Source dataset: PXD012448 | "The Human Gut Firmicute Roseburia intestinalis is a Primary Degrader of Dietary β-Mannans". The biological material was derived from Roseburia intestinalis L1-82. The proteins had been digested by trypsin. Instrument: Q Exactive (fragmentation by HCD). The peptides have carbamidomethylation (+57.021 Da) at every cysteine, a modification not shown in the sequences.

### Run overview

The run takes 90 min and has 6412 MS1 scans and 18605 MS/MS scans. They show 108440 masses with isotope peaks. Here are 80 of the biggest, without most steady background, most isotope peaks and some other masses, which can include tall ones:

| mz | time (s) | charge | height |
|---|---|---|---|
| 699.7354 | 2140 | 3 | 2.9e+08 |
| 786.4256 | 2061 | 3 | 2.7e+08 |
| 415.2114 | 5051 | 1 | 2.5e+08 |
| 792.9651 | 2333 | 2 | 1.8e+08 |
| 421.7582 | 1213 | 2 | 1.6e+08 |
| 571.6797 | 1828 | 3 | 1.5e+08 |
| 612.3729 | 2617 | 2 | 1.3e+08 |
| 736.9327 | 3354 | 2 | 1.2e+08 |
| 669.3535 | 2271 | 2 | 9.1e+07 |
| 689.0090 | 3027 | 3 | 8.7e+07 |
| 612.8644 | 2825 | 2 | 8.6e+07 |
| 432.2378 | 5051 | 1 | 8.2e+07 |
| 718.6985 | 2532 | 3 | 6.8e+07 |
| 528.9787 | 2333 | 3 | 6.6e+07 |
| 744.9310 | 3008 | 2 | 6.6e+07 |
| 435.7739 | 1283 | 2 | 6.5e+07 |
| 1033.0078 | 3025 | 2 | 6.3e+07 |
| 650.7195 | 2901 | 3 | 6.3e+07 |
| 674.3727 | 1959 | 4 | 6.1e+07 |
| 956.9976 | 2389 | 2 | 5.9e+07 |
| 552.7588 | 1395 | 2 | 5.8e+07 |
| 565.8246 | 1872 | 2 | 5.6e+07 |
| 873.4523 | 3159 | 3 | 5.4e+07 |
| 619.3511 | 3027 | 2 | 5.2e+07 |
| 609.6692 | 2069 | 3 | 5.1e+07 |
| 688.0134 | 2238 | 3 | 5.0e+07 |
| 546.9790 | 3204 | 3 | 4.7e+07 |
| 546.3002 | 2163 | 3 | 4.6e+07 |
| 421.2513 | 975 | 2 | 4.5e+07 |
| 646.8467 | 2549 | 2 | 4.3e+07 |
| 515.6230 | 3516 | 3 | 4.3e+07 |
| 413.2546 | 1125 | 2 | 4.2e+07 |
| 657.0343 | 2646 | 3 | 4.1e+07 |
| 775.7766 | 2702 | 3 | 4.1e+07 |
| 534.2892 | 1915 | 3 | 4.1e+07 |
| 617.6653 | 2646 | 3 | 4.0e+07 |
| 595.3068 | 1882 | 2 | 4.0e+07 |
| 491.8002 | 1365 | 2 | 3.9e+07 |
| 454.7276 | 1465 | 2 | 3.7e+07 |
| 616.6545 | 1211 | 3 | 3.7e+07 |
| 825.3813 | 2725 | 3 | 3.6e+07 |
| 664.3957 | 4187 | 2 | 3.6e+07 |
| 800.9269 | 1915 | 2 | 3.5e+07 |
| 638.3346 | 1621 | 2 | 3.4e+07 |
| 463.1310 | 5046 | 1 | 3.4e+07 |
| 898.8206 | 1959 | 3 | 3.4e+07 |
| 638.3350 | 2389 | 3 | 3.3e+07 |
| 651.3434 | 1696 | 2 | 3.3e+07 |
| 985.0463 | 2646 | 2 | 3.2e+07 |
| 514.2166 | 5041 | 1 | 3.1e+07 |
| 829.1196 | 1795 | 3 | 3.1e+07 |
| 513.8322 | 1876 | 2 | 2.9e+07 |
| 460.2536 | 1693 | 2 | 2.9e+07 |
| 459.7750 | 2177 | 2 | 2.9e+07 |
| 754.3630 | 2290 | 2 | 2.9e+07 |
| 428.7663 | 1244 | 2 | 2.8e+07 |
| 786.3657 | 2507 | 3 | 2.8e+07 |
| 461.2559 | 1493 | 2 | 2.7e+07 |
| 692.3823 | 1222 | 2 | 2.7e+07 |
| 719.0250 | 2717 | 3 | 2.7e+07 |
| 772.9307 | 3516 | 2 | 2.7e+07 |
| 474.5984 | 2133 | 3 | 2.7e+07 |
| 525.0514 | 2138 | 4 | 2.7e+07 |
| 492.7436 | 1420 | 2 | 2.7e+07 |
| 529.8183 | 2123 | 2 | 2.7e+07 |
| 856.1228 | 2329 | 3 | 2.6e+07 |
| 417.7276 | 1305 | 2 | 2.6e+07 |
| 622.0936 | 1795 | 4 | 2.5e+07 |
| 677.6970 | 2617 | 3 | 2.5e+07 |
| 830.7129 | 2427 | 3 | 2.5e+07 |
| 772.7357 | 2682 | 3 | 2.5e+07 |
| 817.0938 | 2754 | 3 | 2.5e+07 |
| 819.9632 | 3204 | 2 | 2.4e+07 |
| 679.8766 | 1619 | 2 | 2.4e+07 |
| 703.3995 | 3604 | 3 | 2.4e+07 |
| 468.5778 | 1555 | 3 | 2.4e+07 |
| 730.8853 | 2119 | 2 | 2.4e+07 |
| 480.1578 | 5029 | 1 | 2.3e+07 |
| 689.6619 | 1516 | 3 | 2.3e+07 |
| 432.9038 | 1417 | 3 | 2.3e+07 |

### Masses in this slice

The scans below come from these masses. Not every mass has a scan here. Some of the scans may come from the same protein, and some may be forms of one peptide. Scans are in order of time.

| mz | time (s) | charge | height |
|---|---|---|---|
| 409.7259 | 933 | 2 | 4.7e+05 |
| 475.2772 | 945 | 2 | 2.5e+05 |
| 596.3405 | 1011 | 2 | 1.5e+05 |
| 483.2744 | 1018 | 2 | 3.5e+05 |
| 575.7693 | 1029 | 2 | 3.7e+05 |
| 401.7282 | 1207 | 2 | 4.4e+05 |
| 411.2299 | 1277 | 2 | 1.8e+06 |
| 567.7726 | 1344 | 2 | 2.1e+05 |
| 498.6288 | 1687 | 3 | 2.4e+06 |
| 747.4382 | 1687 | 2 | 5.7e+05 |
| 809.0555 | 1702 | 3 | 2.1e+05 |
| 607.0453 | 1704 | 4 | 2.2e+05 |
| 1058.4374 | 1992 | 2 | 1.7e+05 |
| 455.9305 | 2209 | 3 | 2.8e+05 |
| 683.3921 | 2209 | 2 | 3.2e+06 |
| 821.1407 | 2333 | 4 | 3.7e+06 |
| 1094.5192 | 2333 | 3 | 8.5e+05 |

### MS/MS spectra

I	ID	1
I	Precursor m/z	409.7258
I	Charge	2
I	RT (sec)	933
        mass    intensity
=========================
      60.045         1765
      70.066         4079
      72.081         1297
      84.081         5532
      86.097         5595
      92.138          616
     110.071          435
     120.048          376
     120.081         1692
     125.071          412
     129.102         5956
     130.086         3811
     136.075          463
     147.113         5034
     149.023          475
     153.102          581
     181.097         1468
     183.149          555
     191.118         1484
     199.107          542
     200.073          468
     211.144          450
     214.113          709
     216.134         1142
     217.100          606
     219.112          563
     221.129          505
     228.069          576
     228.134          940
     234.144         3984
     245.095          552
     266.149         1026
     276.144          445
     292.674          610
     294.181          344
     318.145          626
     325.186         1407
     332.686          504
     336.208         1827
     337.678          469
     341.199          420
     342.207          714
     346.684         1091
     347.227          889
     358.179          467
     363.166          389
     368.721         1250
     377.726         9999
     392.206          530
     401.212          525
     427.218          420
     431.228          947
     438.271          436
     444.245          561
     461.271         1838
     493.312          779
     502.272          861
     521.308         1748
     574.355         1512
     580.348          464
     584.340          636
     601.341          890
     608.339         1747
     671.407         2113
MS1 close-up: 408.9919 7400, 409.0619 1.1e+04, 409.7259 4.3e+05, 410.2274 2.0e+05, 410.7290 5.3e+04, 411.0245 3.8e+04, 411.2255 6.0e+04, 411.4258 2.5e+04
Possible peptides:
- M(ox)PINLSK (confidence 0.99)
Source protein: Bacterial stress protein (yceD_2, C7G892)
Peak labels:
y1: 147.113
y2: 234.144
y3: 347.227
y4: 461.271
y5: 574.355
y6: 671.407
y6(2+): 336.208
b2: 245.095
b3: 358.179
y1-H2O: 129.102
y1-NH3: 130.086
y2-H2O: 216.134
y4-NH3: 444.245
b2-CH4SO: 181.097
b3-CH4SO: 294.181
b5-CH4SO: 521.308
b6-CH4SO: 608.339
a1: 120.048
a2: 217.100
p-CH4SO(2+): 377.726
p-NH3(2+): 401.212
PIN internal: 325.186
PINL internal: 438.271
imm(S): 60.045
imm(P): 70.066
imm(K-NH3): 84.081
imm(L/I): 86.097

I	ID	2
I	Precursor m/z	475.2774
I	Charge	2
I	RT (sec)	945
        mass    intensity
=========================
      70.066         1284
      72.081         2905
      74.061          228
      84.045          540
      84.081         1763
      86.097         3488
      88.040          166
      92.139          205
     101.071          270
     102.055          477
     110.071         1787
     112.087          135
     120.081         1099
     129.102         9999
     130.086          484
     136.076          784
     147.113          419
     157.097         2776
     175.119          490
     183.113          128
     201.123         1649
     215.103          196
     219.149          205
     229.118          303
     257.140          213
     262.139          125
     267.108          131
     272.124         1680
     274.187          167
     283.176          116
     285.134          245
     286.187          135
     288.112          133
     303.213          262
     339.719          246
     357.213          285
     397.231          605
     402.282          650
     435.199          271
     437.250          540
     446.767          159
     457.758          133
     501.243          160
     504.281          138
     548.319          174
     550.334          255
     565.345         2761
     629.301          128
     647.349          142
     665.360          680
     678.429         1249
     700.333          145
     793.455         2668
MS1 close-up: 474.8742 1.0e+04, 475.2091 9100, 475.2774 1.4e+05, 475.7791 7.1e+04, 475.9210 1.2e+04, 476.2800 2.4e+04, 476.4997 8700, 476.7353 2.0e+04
Possible peptides:
- GVDIYVRK (confidence 0.99)
Source protein: FeoA domain protein (ROSINTL182_08717, C7GFL0)
Peak labels:
y1: 147.113
y2: 303.213
y3: 402.282
y4: 565.345
y4(2+): 283.176
y5: 678.429
y5(2+): 339.719
y6: 793.455
y6(2+): 397.231
y7(2+): 446.767
b2: 157.097
b3: 272.124
y1-NH3: 130.086
y2-NH3: 286.187
y4-NH3: 548.319
a2: 129.102
DI-CO internal: 201.123
VD internal: 215.103
DI internal: 229.118
imm(V): 72.081
imm(K-NH3): 84.081
imm(L/I): 86.097
imm(D): 88.040
imm(R-NH3): 112.087
imm(Y): 136.076

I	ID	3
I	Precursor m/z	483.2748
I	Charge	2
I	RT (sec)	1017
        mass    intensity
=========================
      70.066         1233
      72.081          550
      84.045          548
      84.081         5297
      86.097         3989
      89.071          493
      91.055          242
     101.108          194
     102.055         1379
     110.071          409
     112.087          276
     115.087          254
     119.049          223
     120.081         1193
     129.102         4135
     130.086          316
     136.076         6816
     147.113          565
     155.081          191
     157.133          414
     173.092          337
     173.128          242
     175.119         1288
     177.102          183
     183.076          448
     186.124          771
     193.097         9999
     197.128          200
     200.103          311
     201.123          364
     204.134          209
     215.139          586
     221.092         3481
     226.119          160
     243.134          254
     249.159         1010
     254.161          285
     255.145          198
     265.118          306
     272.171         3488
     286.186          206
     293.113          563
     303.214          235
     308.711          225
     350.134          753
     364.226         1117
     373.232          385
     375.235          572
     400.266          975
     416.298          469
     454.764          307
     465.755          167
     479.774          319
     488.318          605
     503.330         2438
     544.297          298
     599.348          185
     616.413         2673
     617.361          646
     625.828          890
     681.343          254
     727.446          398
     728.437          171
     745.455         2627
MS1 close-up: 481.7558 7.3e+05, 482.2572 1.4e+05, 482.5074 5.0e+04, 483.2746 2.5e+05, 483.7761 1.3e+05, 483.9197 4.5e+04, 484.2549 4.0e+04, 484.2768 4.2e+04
Possible peptides:
- GYELSLRK (confidence 0.99)
Source protein: FeoA domain protein (ROSINTL182_08717, C7GFL0)
Peak labels:
y1: 147.113
y2: 303.214
y3: 416.298
y4: 503.330
y5: 616.413
y5(2+): 308.711
y6: 745.455
y6(2+): 373.232
y7(2+): 454.764
b2: 221.092
b3: 350.134
y1-H2O: 129.102
y1-NH3: 130.086
y2-NH3: 286.186
y6-H2O: 727.446
y6-H2O(2+): 364.226
a2: 193.097
LS-CO internal: 173.128
LS internal: 201.123
EL-CO internal: 215.139
EL internal: 243.134
YE-CO internal: 265.118
YE internal: 293.113
imm(E-H2O): 84.045
imm(K-NH3): 84.081
imm(L/I): 86.097
imm(K): 101.108
imm(E): 102.055
imm(R-NH3): 112.087
imm(Y): 136.076

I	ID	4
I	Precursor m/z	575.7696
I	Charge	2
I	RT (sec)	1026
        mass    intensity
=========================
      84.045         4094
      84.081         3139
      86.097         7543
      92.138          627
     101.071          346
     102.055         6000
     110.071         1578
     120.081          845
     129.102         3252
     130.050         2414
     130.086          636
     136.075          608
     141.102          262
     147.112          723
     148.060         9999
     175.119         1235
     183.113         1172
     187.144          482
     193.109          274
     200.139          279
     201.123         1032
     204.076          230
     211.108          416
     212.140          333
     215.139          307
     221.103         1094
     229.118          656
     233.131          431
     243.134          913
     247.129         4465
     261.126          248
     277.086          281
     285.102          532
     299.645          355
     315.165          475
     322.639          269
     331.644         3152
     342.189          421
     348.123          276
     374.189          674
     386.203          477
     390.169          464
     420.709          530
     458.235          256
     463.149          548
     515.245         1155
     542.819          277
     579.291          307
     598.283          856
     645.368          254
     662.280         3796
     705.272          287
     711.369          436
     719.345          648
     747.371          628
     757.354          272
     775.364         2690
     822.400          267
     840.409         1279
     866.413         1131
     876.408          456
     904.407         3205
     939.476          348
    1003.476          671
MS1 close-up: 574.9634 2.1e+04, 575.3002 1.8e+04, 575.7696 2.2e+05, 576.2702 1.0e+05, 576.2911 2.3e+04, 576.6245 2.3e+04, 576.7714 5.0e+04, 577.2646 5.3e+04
Possible peptides:
- KADAEM(ox)IEVE (confidence 0.99)
Source protein: FeoA domain protein (ROSINTL182_08717, C7GFL0)
Peak labels:
y1: 148.060
y2: 247.129
b2: 200.139
b3: 315.165
b4: 386.203
b5: 515.245
b6: 662.280
b6(2+): 331.644
b7: 775.364
b8: 904.407
b9: 1003.476
y1-H2O: 130.050
y2-H2O: 229.118
b2-NH3: 183.113
b6-CH4SO: 598.283
b6-H2O(2+): 322.639
b7-CH4SO: 711.369
b7-H2O: 757.354
b8-CH4SO: 840.409
b9-CH4SO: 939.476
a7: 747.371
a8: 876.408
IE-CO internal: 215.139
M(ox)I-CO internal: 233.131
IE internal: 243.134
M(ox)I internal: 261.126
EM(ox) internal: 277.086
AEM(ox) internal: 348.123
EM(ox)I internal: 390.169
DAEM(ox) internal: 463.149
imm(E-H2O): 84.045
imm(K-NH3): 84.081
imm(L/I): 86.097
imm(E): 102.055

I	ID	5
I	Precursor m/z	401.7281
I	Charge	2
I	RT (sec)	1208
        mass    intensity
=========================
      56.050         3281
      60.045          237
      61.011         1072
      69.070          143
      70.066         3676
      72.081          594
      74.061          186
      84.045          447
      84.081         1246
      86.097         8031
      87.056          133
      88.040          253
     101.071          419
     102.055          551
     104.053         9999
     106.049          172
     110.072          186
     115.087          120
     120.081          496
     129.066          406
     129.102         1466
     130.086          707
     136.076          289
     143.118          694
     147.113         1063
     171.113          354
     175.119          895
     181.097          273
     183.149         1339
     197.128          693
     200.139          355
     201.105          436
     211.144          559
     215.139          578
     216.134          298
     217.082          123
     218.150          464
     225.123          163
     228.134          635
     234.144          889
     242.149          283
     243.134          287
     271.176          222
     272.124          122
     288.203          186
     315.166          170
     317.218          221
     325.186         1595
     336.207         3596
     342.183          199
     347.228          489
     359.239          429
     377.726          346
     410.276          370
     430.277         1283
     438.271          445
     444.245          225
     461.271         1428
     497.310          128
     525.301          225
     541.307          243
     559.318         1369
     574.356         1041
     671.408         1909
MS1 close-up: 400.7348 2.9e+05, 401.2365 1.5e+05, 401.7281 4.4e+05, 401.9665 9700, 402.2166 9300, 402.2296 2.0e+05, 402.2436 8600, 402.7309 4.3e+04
Compared with scan 1, the neutral mass is about 16.00 Da lighter. Recurring here: scan 1's y1, y2, y3, y4, y5, y6 and y6(2+). Moved by the same mass: scan 1's b3 to 342.183.
Possible peptides:
- MPINLSK (confidence 0.99)
Source protein: Bacterial stress protein (yceD_2, C7G892)
Peak labels:
y1: 147.113
y2: 234.144
y3: 347.228
y4: 461.271
y5: 574.356
y6: 671.408
y6(2+): 336.207
b3: 342.183
y1-H2O: 129.102
y1-NH3: 130.086
y2-H2O: 216.134
y4-NH3: 444.245
a2: 201.105
PI-CO internal: 183.149
IN-CO internal: 200.139
PI internal: 211.144
IN internal: 228.134
NLS internal: 315.166
PIN internal: 325.186
PINL internal: 438.271
PINLS internal: 525.301
imm(S): 60.045
imm(P): 70.066
imm(K-NH3): 84.081
imm(L/I): 86.097
imm(N): 87.056
imm(M): 104.053
Apparently also in the isolation window: AGLEAALR, 2+, precursor 400.74. Ions: b2 129.066, y1 175.119, b3 242.149, y2 288.203, y3 359.239, y4 430.277, y5 559.318

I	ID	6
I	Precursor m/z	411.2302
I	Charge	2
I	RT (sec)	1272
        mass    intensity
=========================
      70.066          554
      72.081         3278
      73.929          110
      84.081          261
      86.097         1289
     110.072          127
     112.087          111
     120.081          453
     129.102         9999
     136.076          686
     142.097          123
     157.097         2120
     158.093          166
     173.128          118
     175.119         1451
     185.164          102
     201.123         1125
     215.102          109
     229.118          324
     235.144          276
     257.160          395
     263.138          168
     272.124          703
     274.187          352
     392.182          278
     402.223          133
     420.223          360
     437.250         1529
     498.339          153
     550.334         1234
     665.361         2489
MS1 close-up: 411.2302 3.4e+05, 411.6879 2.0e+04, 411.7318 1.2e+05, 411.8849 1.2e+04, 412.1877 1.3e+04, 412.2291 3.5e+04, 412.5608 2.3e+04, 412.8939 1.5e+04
Relative to scan 2, this peptide measures about 128.09 Da lighter. The peaks in common include that scan's b2 and b3. Shifted by that mass: scan 2's y2 to 175.119 (y1 here), y3 to 274.187 (y2 here), y4 to 437.250 (y3 here), y5 to 550.334 (y4 here), y6 to 665.361 (y5 here).
Possible peptides:
- GVDIYVR (confidence 0.99)
Source protein: FeoA domain protein (ROSINTL182_08717, C7GFL0)
Peak labels:
y1: 175.119
y2: 274.187
y3: 437.250
y4: 550.334
y5: 665.361
b2: 157.097
b3: 272.124
y1-NH3: 158.093
y2-NH3: 257.160
y3-NH3: 420.223
a2: 129.102
p-H2O(2+): 402.223
DI-CO internal: 201.123
VD internal: 215.102
DI internal: 229.118
YV-CO internal: 235.144
YV internal: 263.138
DIY internal: 392.182
imm(V): 72.081
imm(L/I): 86.097
imm(R-NH3): 112.087
imm(Y): 136.076

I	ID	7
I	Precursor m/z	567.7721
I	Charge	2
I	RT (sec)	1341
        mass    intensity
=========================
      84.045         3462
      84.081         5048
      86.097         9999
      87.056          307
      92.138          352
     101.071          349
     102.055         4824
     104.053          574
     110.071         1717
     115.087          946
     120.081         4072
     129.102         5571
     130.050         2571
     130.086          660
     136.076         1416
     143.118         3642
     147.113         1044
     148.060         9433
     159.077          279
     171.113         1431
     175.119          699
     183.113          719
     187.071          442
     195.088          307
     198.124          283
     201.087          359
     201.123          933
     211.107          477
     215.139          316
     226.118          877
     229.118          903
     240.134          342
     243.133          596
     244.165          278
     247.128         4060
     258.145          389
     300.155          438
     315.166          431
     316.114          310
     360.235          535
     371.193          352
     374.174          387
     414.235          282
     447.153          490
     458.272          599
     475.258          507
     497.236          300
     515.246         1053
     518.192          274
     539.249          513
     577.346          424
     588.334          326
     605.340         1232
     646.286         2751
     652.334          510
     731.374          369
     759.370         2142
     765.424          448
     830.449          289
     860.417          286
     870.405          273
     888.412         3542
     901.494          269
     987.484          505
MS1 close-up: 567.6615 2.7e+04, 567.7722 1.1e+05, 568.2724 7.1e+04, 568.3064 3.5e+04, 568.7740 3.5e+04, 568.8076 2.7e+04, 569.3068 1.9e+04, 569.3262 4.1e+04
Compared with scan 4, this peptide measures about 15.99 Da lighter. The peaks in common include scan 4's b3, b5, y1 and y2. Shifted by that mass: scan 4's b6 to 646.286, b7 to 759.370, b8 to 888.412, b9 to 987.484.
Possible peptides:
- KADAEMIEVE (confidence 0.99)
Source protein: FeoA domain protein (ROSINTL182_08717, C7GFL0)
Peak labels:
y1: 148.060
y2: 247.128
b3: 315.166
b5: 515.246
b6: 646.286
b7: 759.370
b8: 888.412
b9: 987.484
y1-H2O: 130.050
y2-H2O: 229.118
b2-NH3: 183.113
b5-H2O: 497.236
b8-H2O: 870.405
a7: 731.374
a8: 860.417
AD-CO internal: 159.077
AD internal: 187.071
AE internal: 201.087
IE-CO internal: 215.139
IE internal: 243.133
DAE internal: 316.114
EMI internal: 374.174
DAEM internal: 447.153
imm(E-H2O): 84.045
imm(K-NH3): 84.081
imm(L/I): 86.097
imm(E): 102.055
imm(M): 104.053

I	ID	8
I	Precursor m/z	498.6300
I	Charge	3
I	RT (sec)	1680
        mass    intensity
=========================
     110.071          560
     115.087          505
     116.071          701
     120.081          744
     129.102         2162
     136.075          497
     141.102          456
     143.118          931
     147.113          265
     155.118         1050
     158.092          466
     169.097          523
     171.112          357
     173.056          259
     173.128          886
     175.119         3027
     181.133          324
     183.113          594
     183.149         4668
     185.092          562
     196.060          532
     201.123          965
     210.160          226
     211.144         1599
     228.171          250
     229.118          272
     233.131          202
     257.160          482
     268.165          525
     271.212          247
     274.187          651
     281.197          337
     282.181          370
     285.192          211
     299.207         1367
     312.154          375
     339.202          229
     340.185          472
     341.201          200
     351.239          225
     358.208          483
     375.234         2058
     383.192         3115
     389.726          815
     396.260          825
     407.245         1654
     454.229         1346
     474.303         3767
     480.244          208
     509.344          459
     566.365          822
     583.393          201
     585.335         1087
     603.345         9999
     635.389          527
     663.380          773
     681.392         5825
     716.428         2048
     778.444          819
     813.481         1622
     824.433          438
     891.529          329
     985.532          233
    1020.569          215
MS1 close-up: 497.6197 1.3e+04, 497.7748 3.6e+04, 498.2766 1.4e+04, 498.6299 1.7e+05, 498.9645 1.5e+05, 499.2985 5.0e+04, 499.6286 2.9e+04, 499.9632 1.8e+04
Possible peptides:
- KVAPLGDPIEVTVR (confidence 0.99)
Source protein: FeoA domain protein (ROSINTL182_08717, C7GFL0)
Peak labels:
y1: 175.119
y2: 274.187
y3: 375.234
y4: 474.303
y5: 603.345
y6: 716.428
y7: 813.481
y7(2+): 407.245
y9: 985.532
b2: 228.171
b3: 299.207
b4: 396.260
b5: 509.344
b6: 566.365
b7: 681.392
b7(2+): 341.201
b8: 778.444
b8(2+): 389.726
b9: 891.529
b10: 1020.569
y1-NH3: 158.092
y2-NH3: 257.160
y3-NH3: 358.208
y5-H2O: 585.335
b2-H2O: 210.160
b2-NH3: 211.144
b3-H2O: 281.197
b3-NH3: 282.181
b3-H2O(2+): 141.102
b7-H2O: 663.380
a3: 271.212
VA-CO internal: 143.118
AP internal: 169.097
VA internal: 171.112
GD internal: 173.056
VT-CO internal: 173.128
VT-H2O internal: 183.113
VT internal: 201.123
EV internal: 229.118
VAP internal: 268.165
APLG internal: 339.202
PIE internal: 340.185
PLGD internal: 383.192
PLGDP internal: 480.244

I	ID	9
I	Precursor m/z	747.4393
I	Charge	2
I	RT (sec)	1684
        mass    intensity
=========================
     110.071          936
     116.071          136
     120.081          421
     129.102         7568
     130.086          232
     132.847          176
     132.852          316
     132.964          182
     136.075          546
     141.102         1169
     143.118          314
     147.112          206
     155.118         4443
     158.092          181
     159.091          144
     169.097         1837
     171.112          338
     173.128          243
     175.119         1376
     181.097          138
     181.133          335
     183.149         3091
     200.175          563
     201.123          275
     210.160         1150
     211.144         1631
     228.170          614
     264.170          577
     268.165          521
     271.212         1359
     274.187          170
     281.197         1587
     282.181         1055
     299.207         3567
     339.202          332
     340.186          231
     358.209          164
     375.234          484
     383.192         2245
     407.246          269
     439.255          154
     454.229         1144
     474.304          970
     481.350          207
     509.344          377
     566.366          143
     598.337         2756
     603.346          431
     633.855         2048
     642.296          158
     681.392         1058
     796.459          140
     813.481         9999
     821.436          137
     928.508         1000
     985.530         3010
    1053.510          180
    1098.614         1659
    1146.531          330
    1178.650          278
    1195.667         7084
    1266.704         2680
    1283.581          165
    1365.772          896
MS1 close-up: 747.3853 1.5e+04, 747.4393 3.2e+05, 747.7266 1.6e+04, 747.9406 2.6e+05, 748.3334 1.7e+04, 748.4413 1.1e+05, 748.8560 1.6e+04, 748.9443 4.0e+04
Same neutral mass as scan 8, at another charge and at about the same time. Shared peaks include scan 8's y1, y2, y3, y4, y5, y7, y7(2+) and y9.
Possible peptides:
- KVAPLGDPIEVTVR (confidence 0.99)
Source protein: FeoA domain protein (ROSINTL182_08717, C7GFL0)
Peak labels:
y1: 175.119
y2: 274.187
y3: 375.234
y4: 474.304
y5: 603.346
y7: 813.481
y7(2+): 407.246
y8: 928.508
y9: 985.530
y10: 1098.614
y11: 1195.667
y11(2+): 598.337
y12: 1266.704
y12(2+): 633.855
y13: 1365.772
b2: 228.170
b3: 299.207
b5: 509.344
b6: 566.366
b7: 681.392
y1-NH3: 158.092
y3-NH3: 358.209
y7-NH3: 796.459
y11-NH3: 1178.650
b2-H2O: 210.160
b2-NH3: 211.144
b3-H2O: 281.197
b3-NH3: 282.181
a2: 200.175
a3: 271.212
a5: 481.350
AP-CO internal: 141.102
VA-CO internal: 143.118
AP internal: 169.097
VA internal: 171.112
VT-CO internal: 173.128
VT internal: 201.123
VAP internal: 268.165
APLG internal: 339.202
PIE internal: 340.186
PLGD internal: 383.192
PIEV internal: 439.255

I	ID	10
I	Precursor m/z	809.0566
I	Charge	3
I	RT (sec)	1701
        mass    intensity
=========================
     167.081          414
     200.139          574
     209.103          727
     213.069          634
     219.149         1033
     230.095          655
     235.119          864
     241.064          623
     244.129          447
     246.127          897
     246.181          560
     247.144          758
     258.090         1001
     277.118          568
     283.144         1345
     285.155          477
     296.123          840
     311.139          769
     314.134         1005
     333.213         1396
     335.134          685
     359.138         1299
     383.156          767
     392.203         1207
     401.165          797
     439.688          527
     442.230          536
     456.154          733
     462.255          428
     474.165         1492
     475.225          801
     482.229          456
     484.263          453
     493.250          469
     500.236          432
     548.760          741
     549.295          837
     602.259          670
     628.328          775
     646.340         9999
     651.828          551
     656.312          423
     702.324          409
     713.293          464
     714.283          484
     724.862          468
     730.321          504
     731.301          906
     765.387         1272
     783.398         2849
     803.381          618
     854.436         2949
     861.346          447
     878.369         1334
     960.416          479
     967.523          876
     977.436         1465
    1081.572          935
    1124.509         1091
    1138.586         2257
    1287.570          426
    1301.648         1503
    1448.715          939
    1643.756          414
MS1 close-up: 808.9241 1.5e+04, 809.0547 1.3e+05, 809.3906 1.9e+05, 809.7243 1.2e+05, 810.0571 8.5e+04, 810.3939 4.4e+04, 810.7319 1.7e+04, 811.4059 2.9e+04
Possible peptides:
- CPTDKEFVFYGNLAHPSESVK (confidence 0.99)
Source protein: Bacterial stress protein (yceD_2, C7G892)
Peak labels:
y2: 246.181
y3: 333.213
y4: 462.255
y6: 646.340
y7: 783.398
y7(2+): 392.203
y8: 854.436
y9: 967.523
y9(2+): 484.263
y10: 1081.572
y11: 1138.586
y12: 1301.648
y13: 1448.715
y13(2+): 724.862
b2: 258.090
b3: 359.138
b4: 474.165
b5: 602.259
b6: 731.301
b7: 878.369
b7(2+): 439.688
b8: 977.436
b9: 1124.509
b10: 1287.570
y6-H2O: 628.328
y7-H2O: 765.387
b4-H2O: 456.154
b6-H2O: 713.293
b7-NH3: 861.346
b8-NH3: 960.416
a2: 230.095
p-NH3(3+): 803.381
AH internal: 209.103
FV-CO internal: 219.149
HP internal: 235.119
DK internal: 244.129
FV internal: 247.144
EF internal: 277.118
FY-CO internal: 283.144
GNL internal: 285.155
PTD-H2O internal: 296.123
FY internal: 311.139
PTD internal: 314.134
YGN internal: 335.134
PSES internal: 401.165
PTDK internal: 442.230
PSESV internal: 500.236

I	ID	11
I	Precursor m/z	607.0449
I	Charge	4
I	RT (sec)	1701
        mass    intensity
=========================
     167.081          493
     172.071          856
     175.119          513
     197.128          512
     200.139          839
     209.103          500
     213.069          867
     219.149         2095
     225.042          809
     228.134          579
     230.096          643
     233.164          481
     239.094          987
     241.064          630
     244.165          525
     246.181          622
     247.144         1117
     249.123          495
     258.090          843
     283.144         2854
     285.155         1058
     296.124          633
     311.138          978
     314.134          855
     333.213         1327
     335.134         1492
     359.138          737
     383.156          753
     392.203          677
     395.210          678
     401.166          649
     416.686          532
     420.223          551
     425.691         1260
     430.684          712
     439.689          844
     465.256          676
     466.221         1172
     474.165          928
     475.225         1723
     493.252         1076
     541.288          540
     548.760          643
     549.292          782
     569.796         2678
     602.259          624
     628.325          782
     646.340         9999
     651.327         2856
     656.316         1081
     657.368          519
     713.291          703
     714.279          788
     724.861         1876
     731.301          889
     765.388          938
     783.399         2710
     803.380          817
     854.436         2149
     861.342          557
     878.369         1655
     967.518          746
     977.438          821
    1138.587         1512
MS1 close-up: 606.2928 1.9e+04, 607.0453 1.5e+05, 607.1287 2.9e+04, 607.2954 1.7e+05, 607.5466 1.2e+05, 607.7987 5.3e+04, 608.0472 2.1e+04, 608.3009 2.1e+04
The same neutral mass as scan 10, at another charge and at about the same time. Recurring here: scan 10's y3, y6, y7, y7(2+), y8, y9, y11 and y13(2+).
Possible peptides:
- CPTDKEFVFYGNLAHPSESVK (confidence 0.99)
Source protein: Bacterial stress protein (yceD_2, C7G892)
Peak labels:
y2: 246.181
y3: 333.213
y5: 549.292
y6: 646.340
y7: 783.399
y7(2+): 392.203
y8: 854.436
y9: 967.518
y10(2+): 541.288
y11: 1138.587
y11(2+): 569.796
y12(2+): 651.327
y13(2+): 724.861
b2: 258.090
b3: 359.138
b4: 474.165
b5: 602.259
b6: 731.301
b7: 878.369
b7(2+): 439.689
b8: 977.438
y6-H2O: 628.325
y7-H2O: 765.388
b6-H2O: 713.291
b6-NH3: 714.279
b7-NH3: 861.342
b7-H2O(2+): 430.684
a2: 230.096
GN internal: 172.071
NL-CO internal: 200.139
AH internal: 209.103
FV-CO internal: 219.149
NL internal: 228.134
FV internal: 247.144
FY-CO internal: 283.144
GNL internal: 285.155
PTD-H2O internal: 296.124
FY internal: 311.138
PTD internal: 314.134
YGN internal: 335.134
PSES internal: 401.166

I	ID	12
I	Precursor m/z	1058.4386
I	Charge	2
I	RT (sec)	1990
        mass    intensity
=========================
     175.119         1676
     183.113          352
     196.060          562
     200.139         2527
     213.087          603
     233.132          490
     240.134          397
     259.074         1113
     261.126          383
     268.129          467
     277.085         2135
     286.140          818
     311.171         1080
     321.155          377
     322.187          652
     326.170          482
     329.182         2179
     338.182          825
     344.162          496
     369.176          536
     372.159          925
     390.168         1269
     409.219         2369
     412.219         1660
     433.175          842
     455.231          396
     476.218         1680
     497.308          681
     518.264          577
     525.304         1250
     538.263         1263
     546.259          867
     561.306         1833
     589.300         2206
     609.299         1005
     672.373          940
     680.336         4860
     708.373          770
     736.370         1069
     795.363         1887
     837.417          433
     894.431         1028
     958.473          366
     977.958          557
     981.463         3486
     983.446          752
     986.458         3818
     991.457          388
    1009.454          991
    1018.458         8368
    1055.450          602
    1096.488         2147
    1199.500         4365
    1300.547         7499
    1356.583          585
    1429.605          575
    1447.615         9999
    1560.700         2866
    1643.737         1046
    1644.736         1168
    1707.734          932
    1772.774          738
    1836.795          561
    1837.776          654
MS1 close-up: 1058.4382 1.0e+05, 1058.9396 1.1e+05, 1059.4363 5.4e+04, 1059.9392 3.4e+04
Possible peptides: no confident match

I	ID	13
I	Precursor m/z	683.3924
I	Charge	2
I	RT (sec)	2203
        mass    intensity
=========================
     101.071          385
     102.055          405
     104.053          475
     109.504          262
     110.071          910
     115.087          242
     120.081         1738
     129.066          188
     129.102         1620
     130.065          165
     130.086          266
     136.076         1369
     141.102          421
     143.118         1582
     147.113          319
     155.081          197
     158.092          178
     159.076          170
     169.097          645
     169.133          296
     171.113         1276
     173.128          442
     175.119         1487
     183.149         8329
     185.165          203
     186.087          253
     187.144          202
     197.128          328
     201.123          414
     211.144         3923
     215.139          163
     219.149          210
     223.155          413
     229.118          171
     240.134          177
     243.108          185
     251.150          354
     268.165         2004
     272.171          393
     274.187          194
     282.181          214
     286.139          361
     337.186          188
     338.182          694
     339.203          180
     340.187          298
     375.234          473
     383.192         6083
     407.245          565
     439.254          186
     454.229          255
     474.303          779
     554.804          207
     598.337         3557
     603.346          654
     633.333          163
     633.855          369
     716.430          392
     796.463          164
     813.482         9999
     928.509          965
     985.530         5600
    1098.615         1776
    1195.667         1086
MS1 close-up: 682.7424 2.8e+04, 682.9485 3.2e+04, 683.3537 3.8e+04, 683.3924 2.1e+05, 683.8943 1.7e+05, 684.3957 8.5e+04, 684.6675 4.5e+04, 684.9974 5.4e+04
Against scan 9, the neutral mass is about 128.09 Da lighter. The peaks in common include scan 9's y7, y7(2+), y8, y9, y10, y11, y11(2+) and y12(2+). Shifted by that mass: scan 9's b3 to 171.113 (b2 here).
Possible peptides:
- VAPLGDPIEVTVR (confidence 0.99)
Source protein: FeoA domain protein (ROSINTL182_08717, C7GFL0)
Peak labels:
y1: 175.119
y2: 274.187
y3: 375.234
y4: 474.303
y5: 603.346
y6: 716.430
y7: 813.482
y7(2+): 407.245
y8: 928.509
y9: 985.530
y10: 1098.615
y11: 1195.667
y11(2+): 598.337
y12(2+): 633.855
b2: 171.113
b3: 268.165
y1-NH3: 158.092
y7-NH3: 796.463
a2: 143.118
AP-CO internal: 141.102
AP internal: 169.097
VT-CO internal: 173.128
PL-CO internal: 183.149
VT internal: 201.123
PL internal: 211.144
EV internal: 229.118
APL internal: 282.181
LGD internal: 286.139
APLG internal: 339.203
PIE internal: 340.187
PLGD internal: 383.192
PIEV internal: 439.254
imm(E): 102.055

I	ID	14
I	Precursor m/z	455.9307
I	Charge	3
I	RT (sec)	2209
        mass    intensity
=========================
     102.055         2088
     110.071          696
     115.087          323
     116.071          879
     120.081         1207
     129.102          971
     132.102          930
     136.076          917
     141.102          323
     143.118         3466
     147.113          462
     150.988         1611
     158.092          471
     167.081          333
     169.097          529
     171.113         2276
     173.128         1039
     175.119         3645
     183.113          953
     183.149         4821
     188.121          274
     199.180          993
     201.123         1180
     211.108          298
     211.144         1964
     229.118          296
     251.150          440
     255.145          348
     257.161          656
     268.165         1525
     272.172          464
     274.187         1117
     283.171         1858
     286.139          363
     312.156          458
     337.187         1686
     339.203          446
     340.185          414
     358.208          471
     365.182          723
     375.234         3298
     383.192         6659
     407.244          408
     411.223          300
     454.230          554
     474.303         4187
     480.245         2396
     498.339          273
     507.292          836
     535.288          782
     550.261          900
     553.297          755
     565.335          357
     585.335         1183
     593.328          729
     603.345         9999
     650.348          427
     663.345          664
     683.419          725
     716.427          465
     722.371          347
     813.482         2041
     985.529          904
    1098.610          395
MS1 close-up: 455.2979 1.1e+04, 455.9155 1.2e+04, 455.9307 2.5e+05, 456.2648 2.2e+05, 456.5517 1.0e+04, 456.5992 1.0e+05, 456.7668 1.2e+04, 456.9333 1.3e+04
Same neutral mass as scan 13, in a different charge state and at about the same time. Shared peaks include scan 13's y3, y4, y5, y6, y7, y7(2+), y9 and y10.
Possible peptides:
- VAPLGDPIEVTVR (confidence 0.99)
Source protein: FeoA domain protein (ROSINTL182_08717, C7GFL0)
Peak labels:
y1: 175.119
y2: 274.187
y3: 375.234
y3(2+): 188.121
y4: 474.303
y5: 603.345
y6: 716.427
y7: 813.482
y7(2+): 407.244
y9: 985.529
y10: 1098.610
b2: 171.113
b3: 268.165
b6: 553.297
b7: 650.348
y1-NH3: 158.092
y2-NH3: 257.161
y3-NH3: 358.208
y5-H2O: 585.335
b6-H2O: 535.288
a2: 143.118
AP-CO internal: 141.102
AP internal: 169.097
VT-CO internal: 173.128
VT-H2O internal: 183.113
PL-CO internal: 183.149
VT internal: 201.123
EV-H2O internal: 211.108
PL internal: 211.144
EV internal: 229.118
LGD internal: 286.139
APLG internal: 339.203
PIE internal: 340.185
PLGD internal: 383.192
PLGDP internal: 480.245
PLGDPI internal: 593.328
imm(E): 102.055

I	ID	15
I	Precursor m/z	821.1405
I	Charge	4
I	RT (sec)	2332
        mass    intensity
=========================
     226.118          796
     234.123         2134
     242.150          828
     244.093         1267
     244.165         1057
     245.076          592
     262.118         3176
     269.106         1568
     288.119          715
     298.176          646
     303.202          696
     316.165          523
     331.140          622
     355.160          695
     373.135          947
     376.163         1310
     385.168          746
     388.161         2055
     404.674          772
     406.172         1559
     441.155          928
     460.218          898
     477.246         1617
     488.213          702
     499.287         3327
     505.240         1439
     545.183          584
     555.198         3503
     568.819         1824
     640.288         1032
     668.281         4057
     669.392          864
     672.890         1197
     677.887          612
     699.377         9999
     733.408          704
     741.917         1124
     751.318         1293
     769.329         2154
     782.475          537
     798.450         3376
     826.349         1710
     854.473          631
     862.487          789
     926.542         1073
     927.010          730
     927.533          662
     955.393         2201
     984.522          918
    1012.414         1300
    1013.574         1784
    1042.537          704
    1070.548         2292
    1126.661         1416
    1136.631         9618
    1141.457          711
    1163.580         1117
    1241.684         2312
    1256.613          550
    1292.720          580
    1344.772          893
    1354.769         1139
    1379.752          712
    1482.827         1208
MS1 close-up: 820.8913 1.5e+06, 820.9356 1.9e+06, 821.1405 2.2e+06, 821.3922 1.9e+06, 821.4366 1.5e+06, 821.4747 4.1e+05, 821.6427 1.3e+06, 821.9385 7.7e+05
Possible peptides:
- HMGDNLTGEGEGDDEQIQIDLSKVPANIER at M+1 (confidence 0.99)
Source protein: Bacterial stress protein (yceD_2, C7G892)
Peak labels:
y6: 699.377
y7: 798.450
y8: 926.542
y9: 1013.574
y10: 1126.661
y11: 1241.684
y12: 1354.769
y12(2+): 677.887
y13: 1482.827
y13(2+): 741.917
y15(2+): 862.487
y16(2+): 927.010
y17(2+): 984.522
y19(2+): 1070.548
y21(2+): 1163.580
y23(2+): 1256.613
b2: 269.106
b4: 441.155
b5: 555.198
b6: 668.281
b7: 769.329
b7(2+): 385.168
b8: 826.349
b9: 955.393
b10: 1012.414
b11: 1141.457
y13-NH3(2+): 733.408
b7-H2O: 751.318
b7-H2O(2+): 376.163
b8-H2O(2+): 404.674
a6: 640.288
QI internal: 242.150
GEG internal: 244.093
DE internal: 245.076
TGE internal: 288.119
DEQ internal: 373.135

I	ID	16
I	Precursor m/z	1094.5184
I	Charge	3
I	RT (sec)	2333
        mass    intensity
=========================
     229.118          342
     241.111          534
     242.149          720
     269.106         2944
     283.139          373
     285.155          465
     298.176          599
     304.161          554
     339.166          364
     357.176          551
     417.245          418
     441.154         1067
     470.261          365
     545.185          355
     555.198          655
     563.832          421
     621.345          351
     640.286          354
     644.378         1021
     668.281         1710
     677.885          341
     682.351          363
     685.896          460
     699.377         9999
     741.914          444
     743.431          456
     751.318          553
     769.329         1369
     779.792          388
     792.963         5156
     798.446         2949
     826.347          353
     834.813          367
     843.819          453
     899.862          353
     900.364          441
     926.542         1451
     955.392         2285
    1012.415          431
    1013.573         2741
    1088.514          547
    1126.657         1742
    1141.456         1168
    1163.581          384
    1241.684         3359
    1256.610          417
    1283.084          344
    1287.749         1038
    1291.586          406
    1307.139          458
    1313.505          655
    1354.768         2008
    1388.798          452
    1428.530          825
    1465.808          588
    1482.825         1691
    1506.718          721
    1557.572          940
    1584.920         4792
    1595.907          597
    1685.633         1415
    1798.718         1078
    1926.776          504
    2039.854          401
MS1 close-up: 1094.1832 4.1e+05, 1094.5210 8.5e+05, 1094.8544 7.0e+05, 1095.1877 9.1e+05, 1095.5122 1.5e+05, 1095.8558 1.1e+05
Possible peptides:
- HMGDNLTGEGEGDDEQIQIDLSKVPANIER at M+1 (confidence 0.99)
Source protein: Bacterial stress protein (yceD_2, C7G892)
Peak labels:
y2: 304.161
y3: 417.245
y6: 699.377
y7: 798.446
y8: 926.542
y9: 1013.573
y10: 1126.657
y10(2+): 563.832
y11: 1241.684
y11(2+): 621.345
y12: 1354.768
y12(2+): 677.885
y13: 1482.825
y13(2+): 741.914
y14: 1595.907
y21(2+): 1163.581
y23(2+): 1256.610
y24(2+): 1307.139
y28(2+): 1506.718
b2: 269.106
b4: 441.154
b5: 555.198
b6: 668.281
b7: 769.329
b8: 826.347
b9: 955.392
b10: 1012.415
b11: 1141.456
b13: 1313.505
b14: 1428.530
b15: 1557.572
b16: 1685.633
b17: 1798.718
b17(2+): 899.862
b18: 1926.776
b19: 2039.854
b24(2+): 1291.586
y6-NH3: 682.351
y13-NH3: 1465.808
b7-H2O: 751.318
b16-NH3(2+): 834.813
b24-NH3(2+): 1283.084
a2: 241.111
a6: 640.286
p-NH3(3+): 1088.514
ID internal: 229.118
QI internal: 242.149
PAN internal: 283.139
QID internal: 357.176
IQID internal: 470.261
b17(2+) 13C: 900.364

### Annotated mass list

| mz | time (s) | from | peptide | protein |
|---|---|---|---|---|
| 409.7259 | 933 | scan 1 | M(ox)PINLSK | Bacterial stress protein (C7G892) |
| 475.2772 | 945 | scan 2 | GVDIYVRK | FeoA domain protein (C7GFL0) |
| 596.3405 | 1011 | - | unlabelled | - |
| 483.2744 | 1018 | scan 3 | GYELSLRK | FeoA domain protein (C7GFL0) |
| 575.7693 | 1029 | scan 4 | KADAEM(ox)IEVE | FeoA domain protein (C7GFL0) |
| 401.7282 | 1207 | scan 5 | MPINLSK | Bacterial stress protein (C7G892) |
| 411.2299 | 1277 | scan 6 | GVDIYVR | FeoA domain protein (C7GFL0) |
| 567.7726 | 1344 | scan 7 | KADAEMIEVE | FeoA domain protein (C7GFL0) |
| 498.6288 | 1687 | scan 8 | KVAPLGDPIEVTVR | FeoA domain protein (C7GFL0) |
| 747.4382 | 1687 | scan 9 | KVAPLGDPIEVTVR | FeoA domain protein (C7GFL0) |
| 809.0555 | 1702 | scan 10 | CPTDKEFVFYGNLAHPSESVK | Bacterial stress protein (C7G892) |
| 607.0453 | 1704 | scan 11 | CPTDKEFVFYGNLAHPSESVK | Bacterial stress protein (C7G892) |
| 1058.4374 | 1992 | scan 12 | unlabelled | - |
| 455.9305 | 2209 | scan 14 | VAPLGDPIEVTVR | FeoA domain protein (C7GFL0) |
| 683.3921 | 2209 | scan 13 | VAPLGDPIEVTVR | FeoA domain protein (C7GFL0) |
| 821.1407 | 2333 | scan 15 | HMGDNLTGEGEGDDEQIQIDLSKVPANIER at M+1 | Bacterial stress protein (C7G892) |
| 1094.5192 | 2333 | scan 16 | HMGDNLTGEGEGDDEQIQIDLSKVPANIER at M+1 | Bacterial stress protein (C7G892) |

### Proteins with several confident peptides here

- Scans 1, 5, 10, 11, 15 and 16: 3 peptides of Bacterial stress protein (yceD_2, C7G892). These scans cover residues 1-7 and 55-105 of its 193 residues.
- Scans 2, 3, 4, 6, 7, 8, 9, 13 and 14: 6 peptides of FeoA domain protein (ROSINTL182_08717, C7GFL0). These scans cover residues 42-79 of its 79 residues.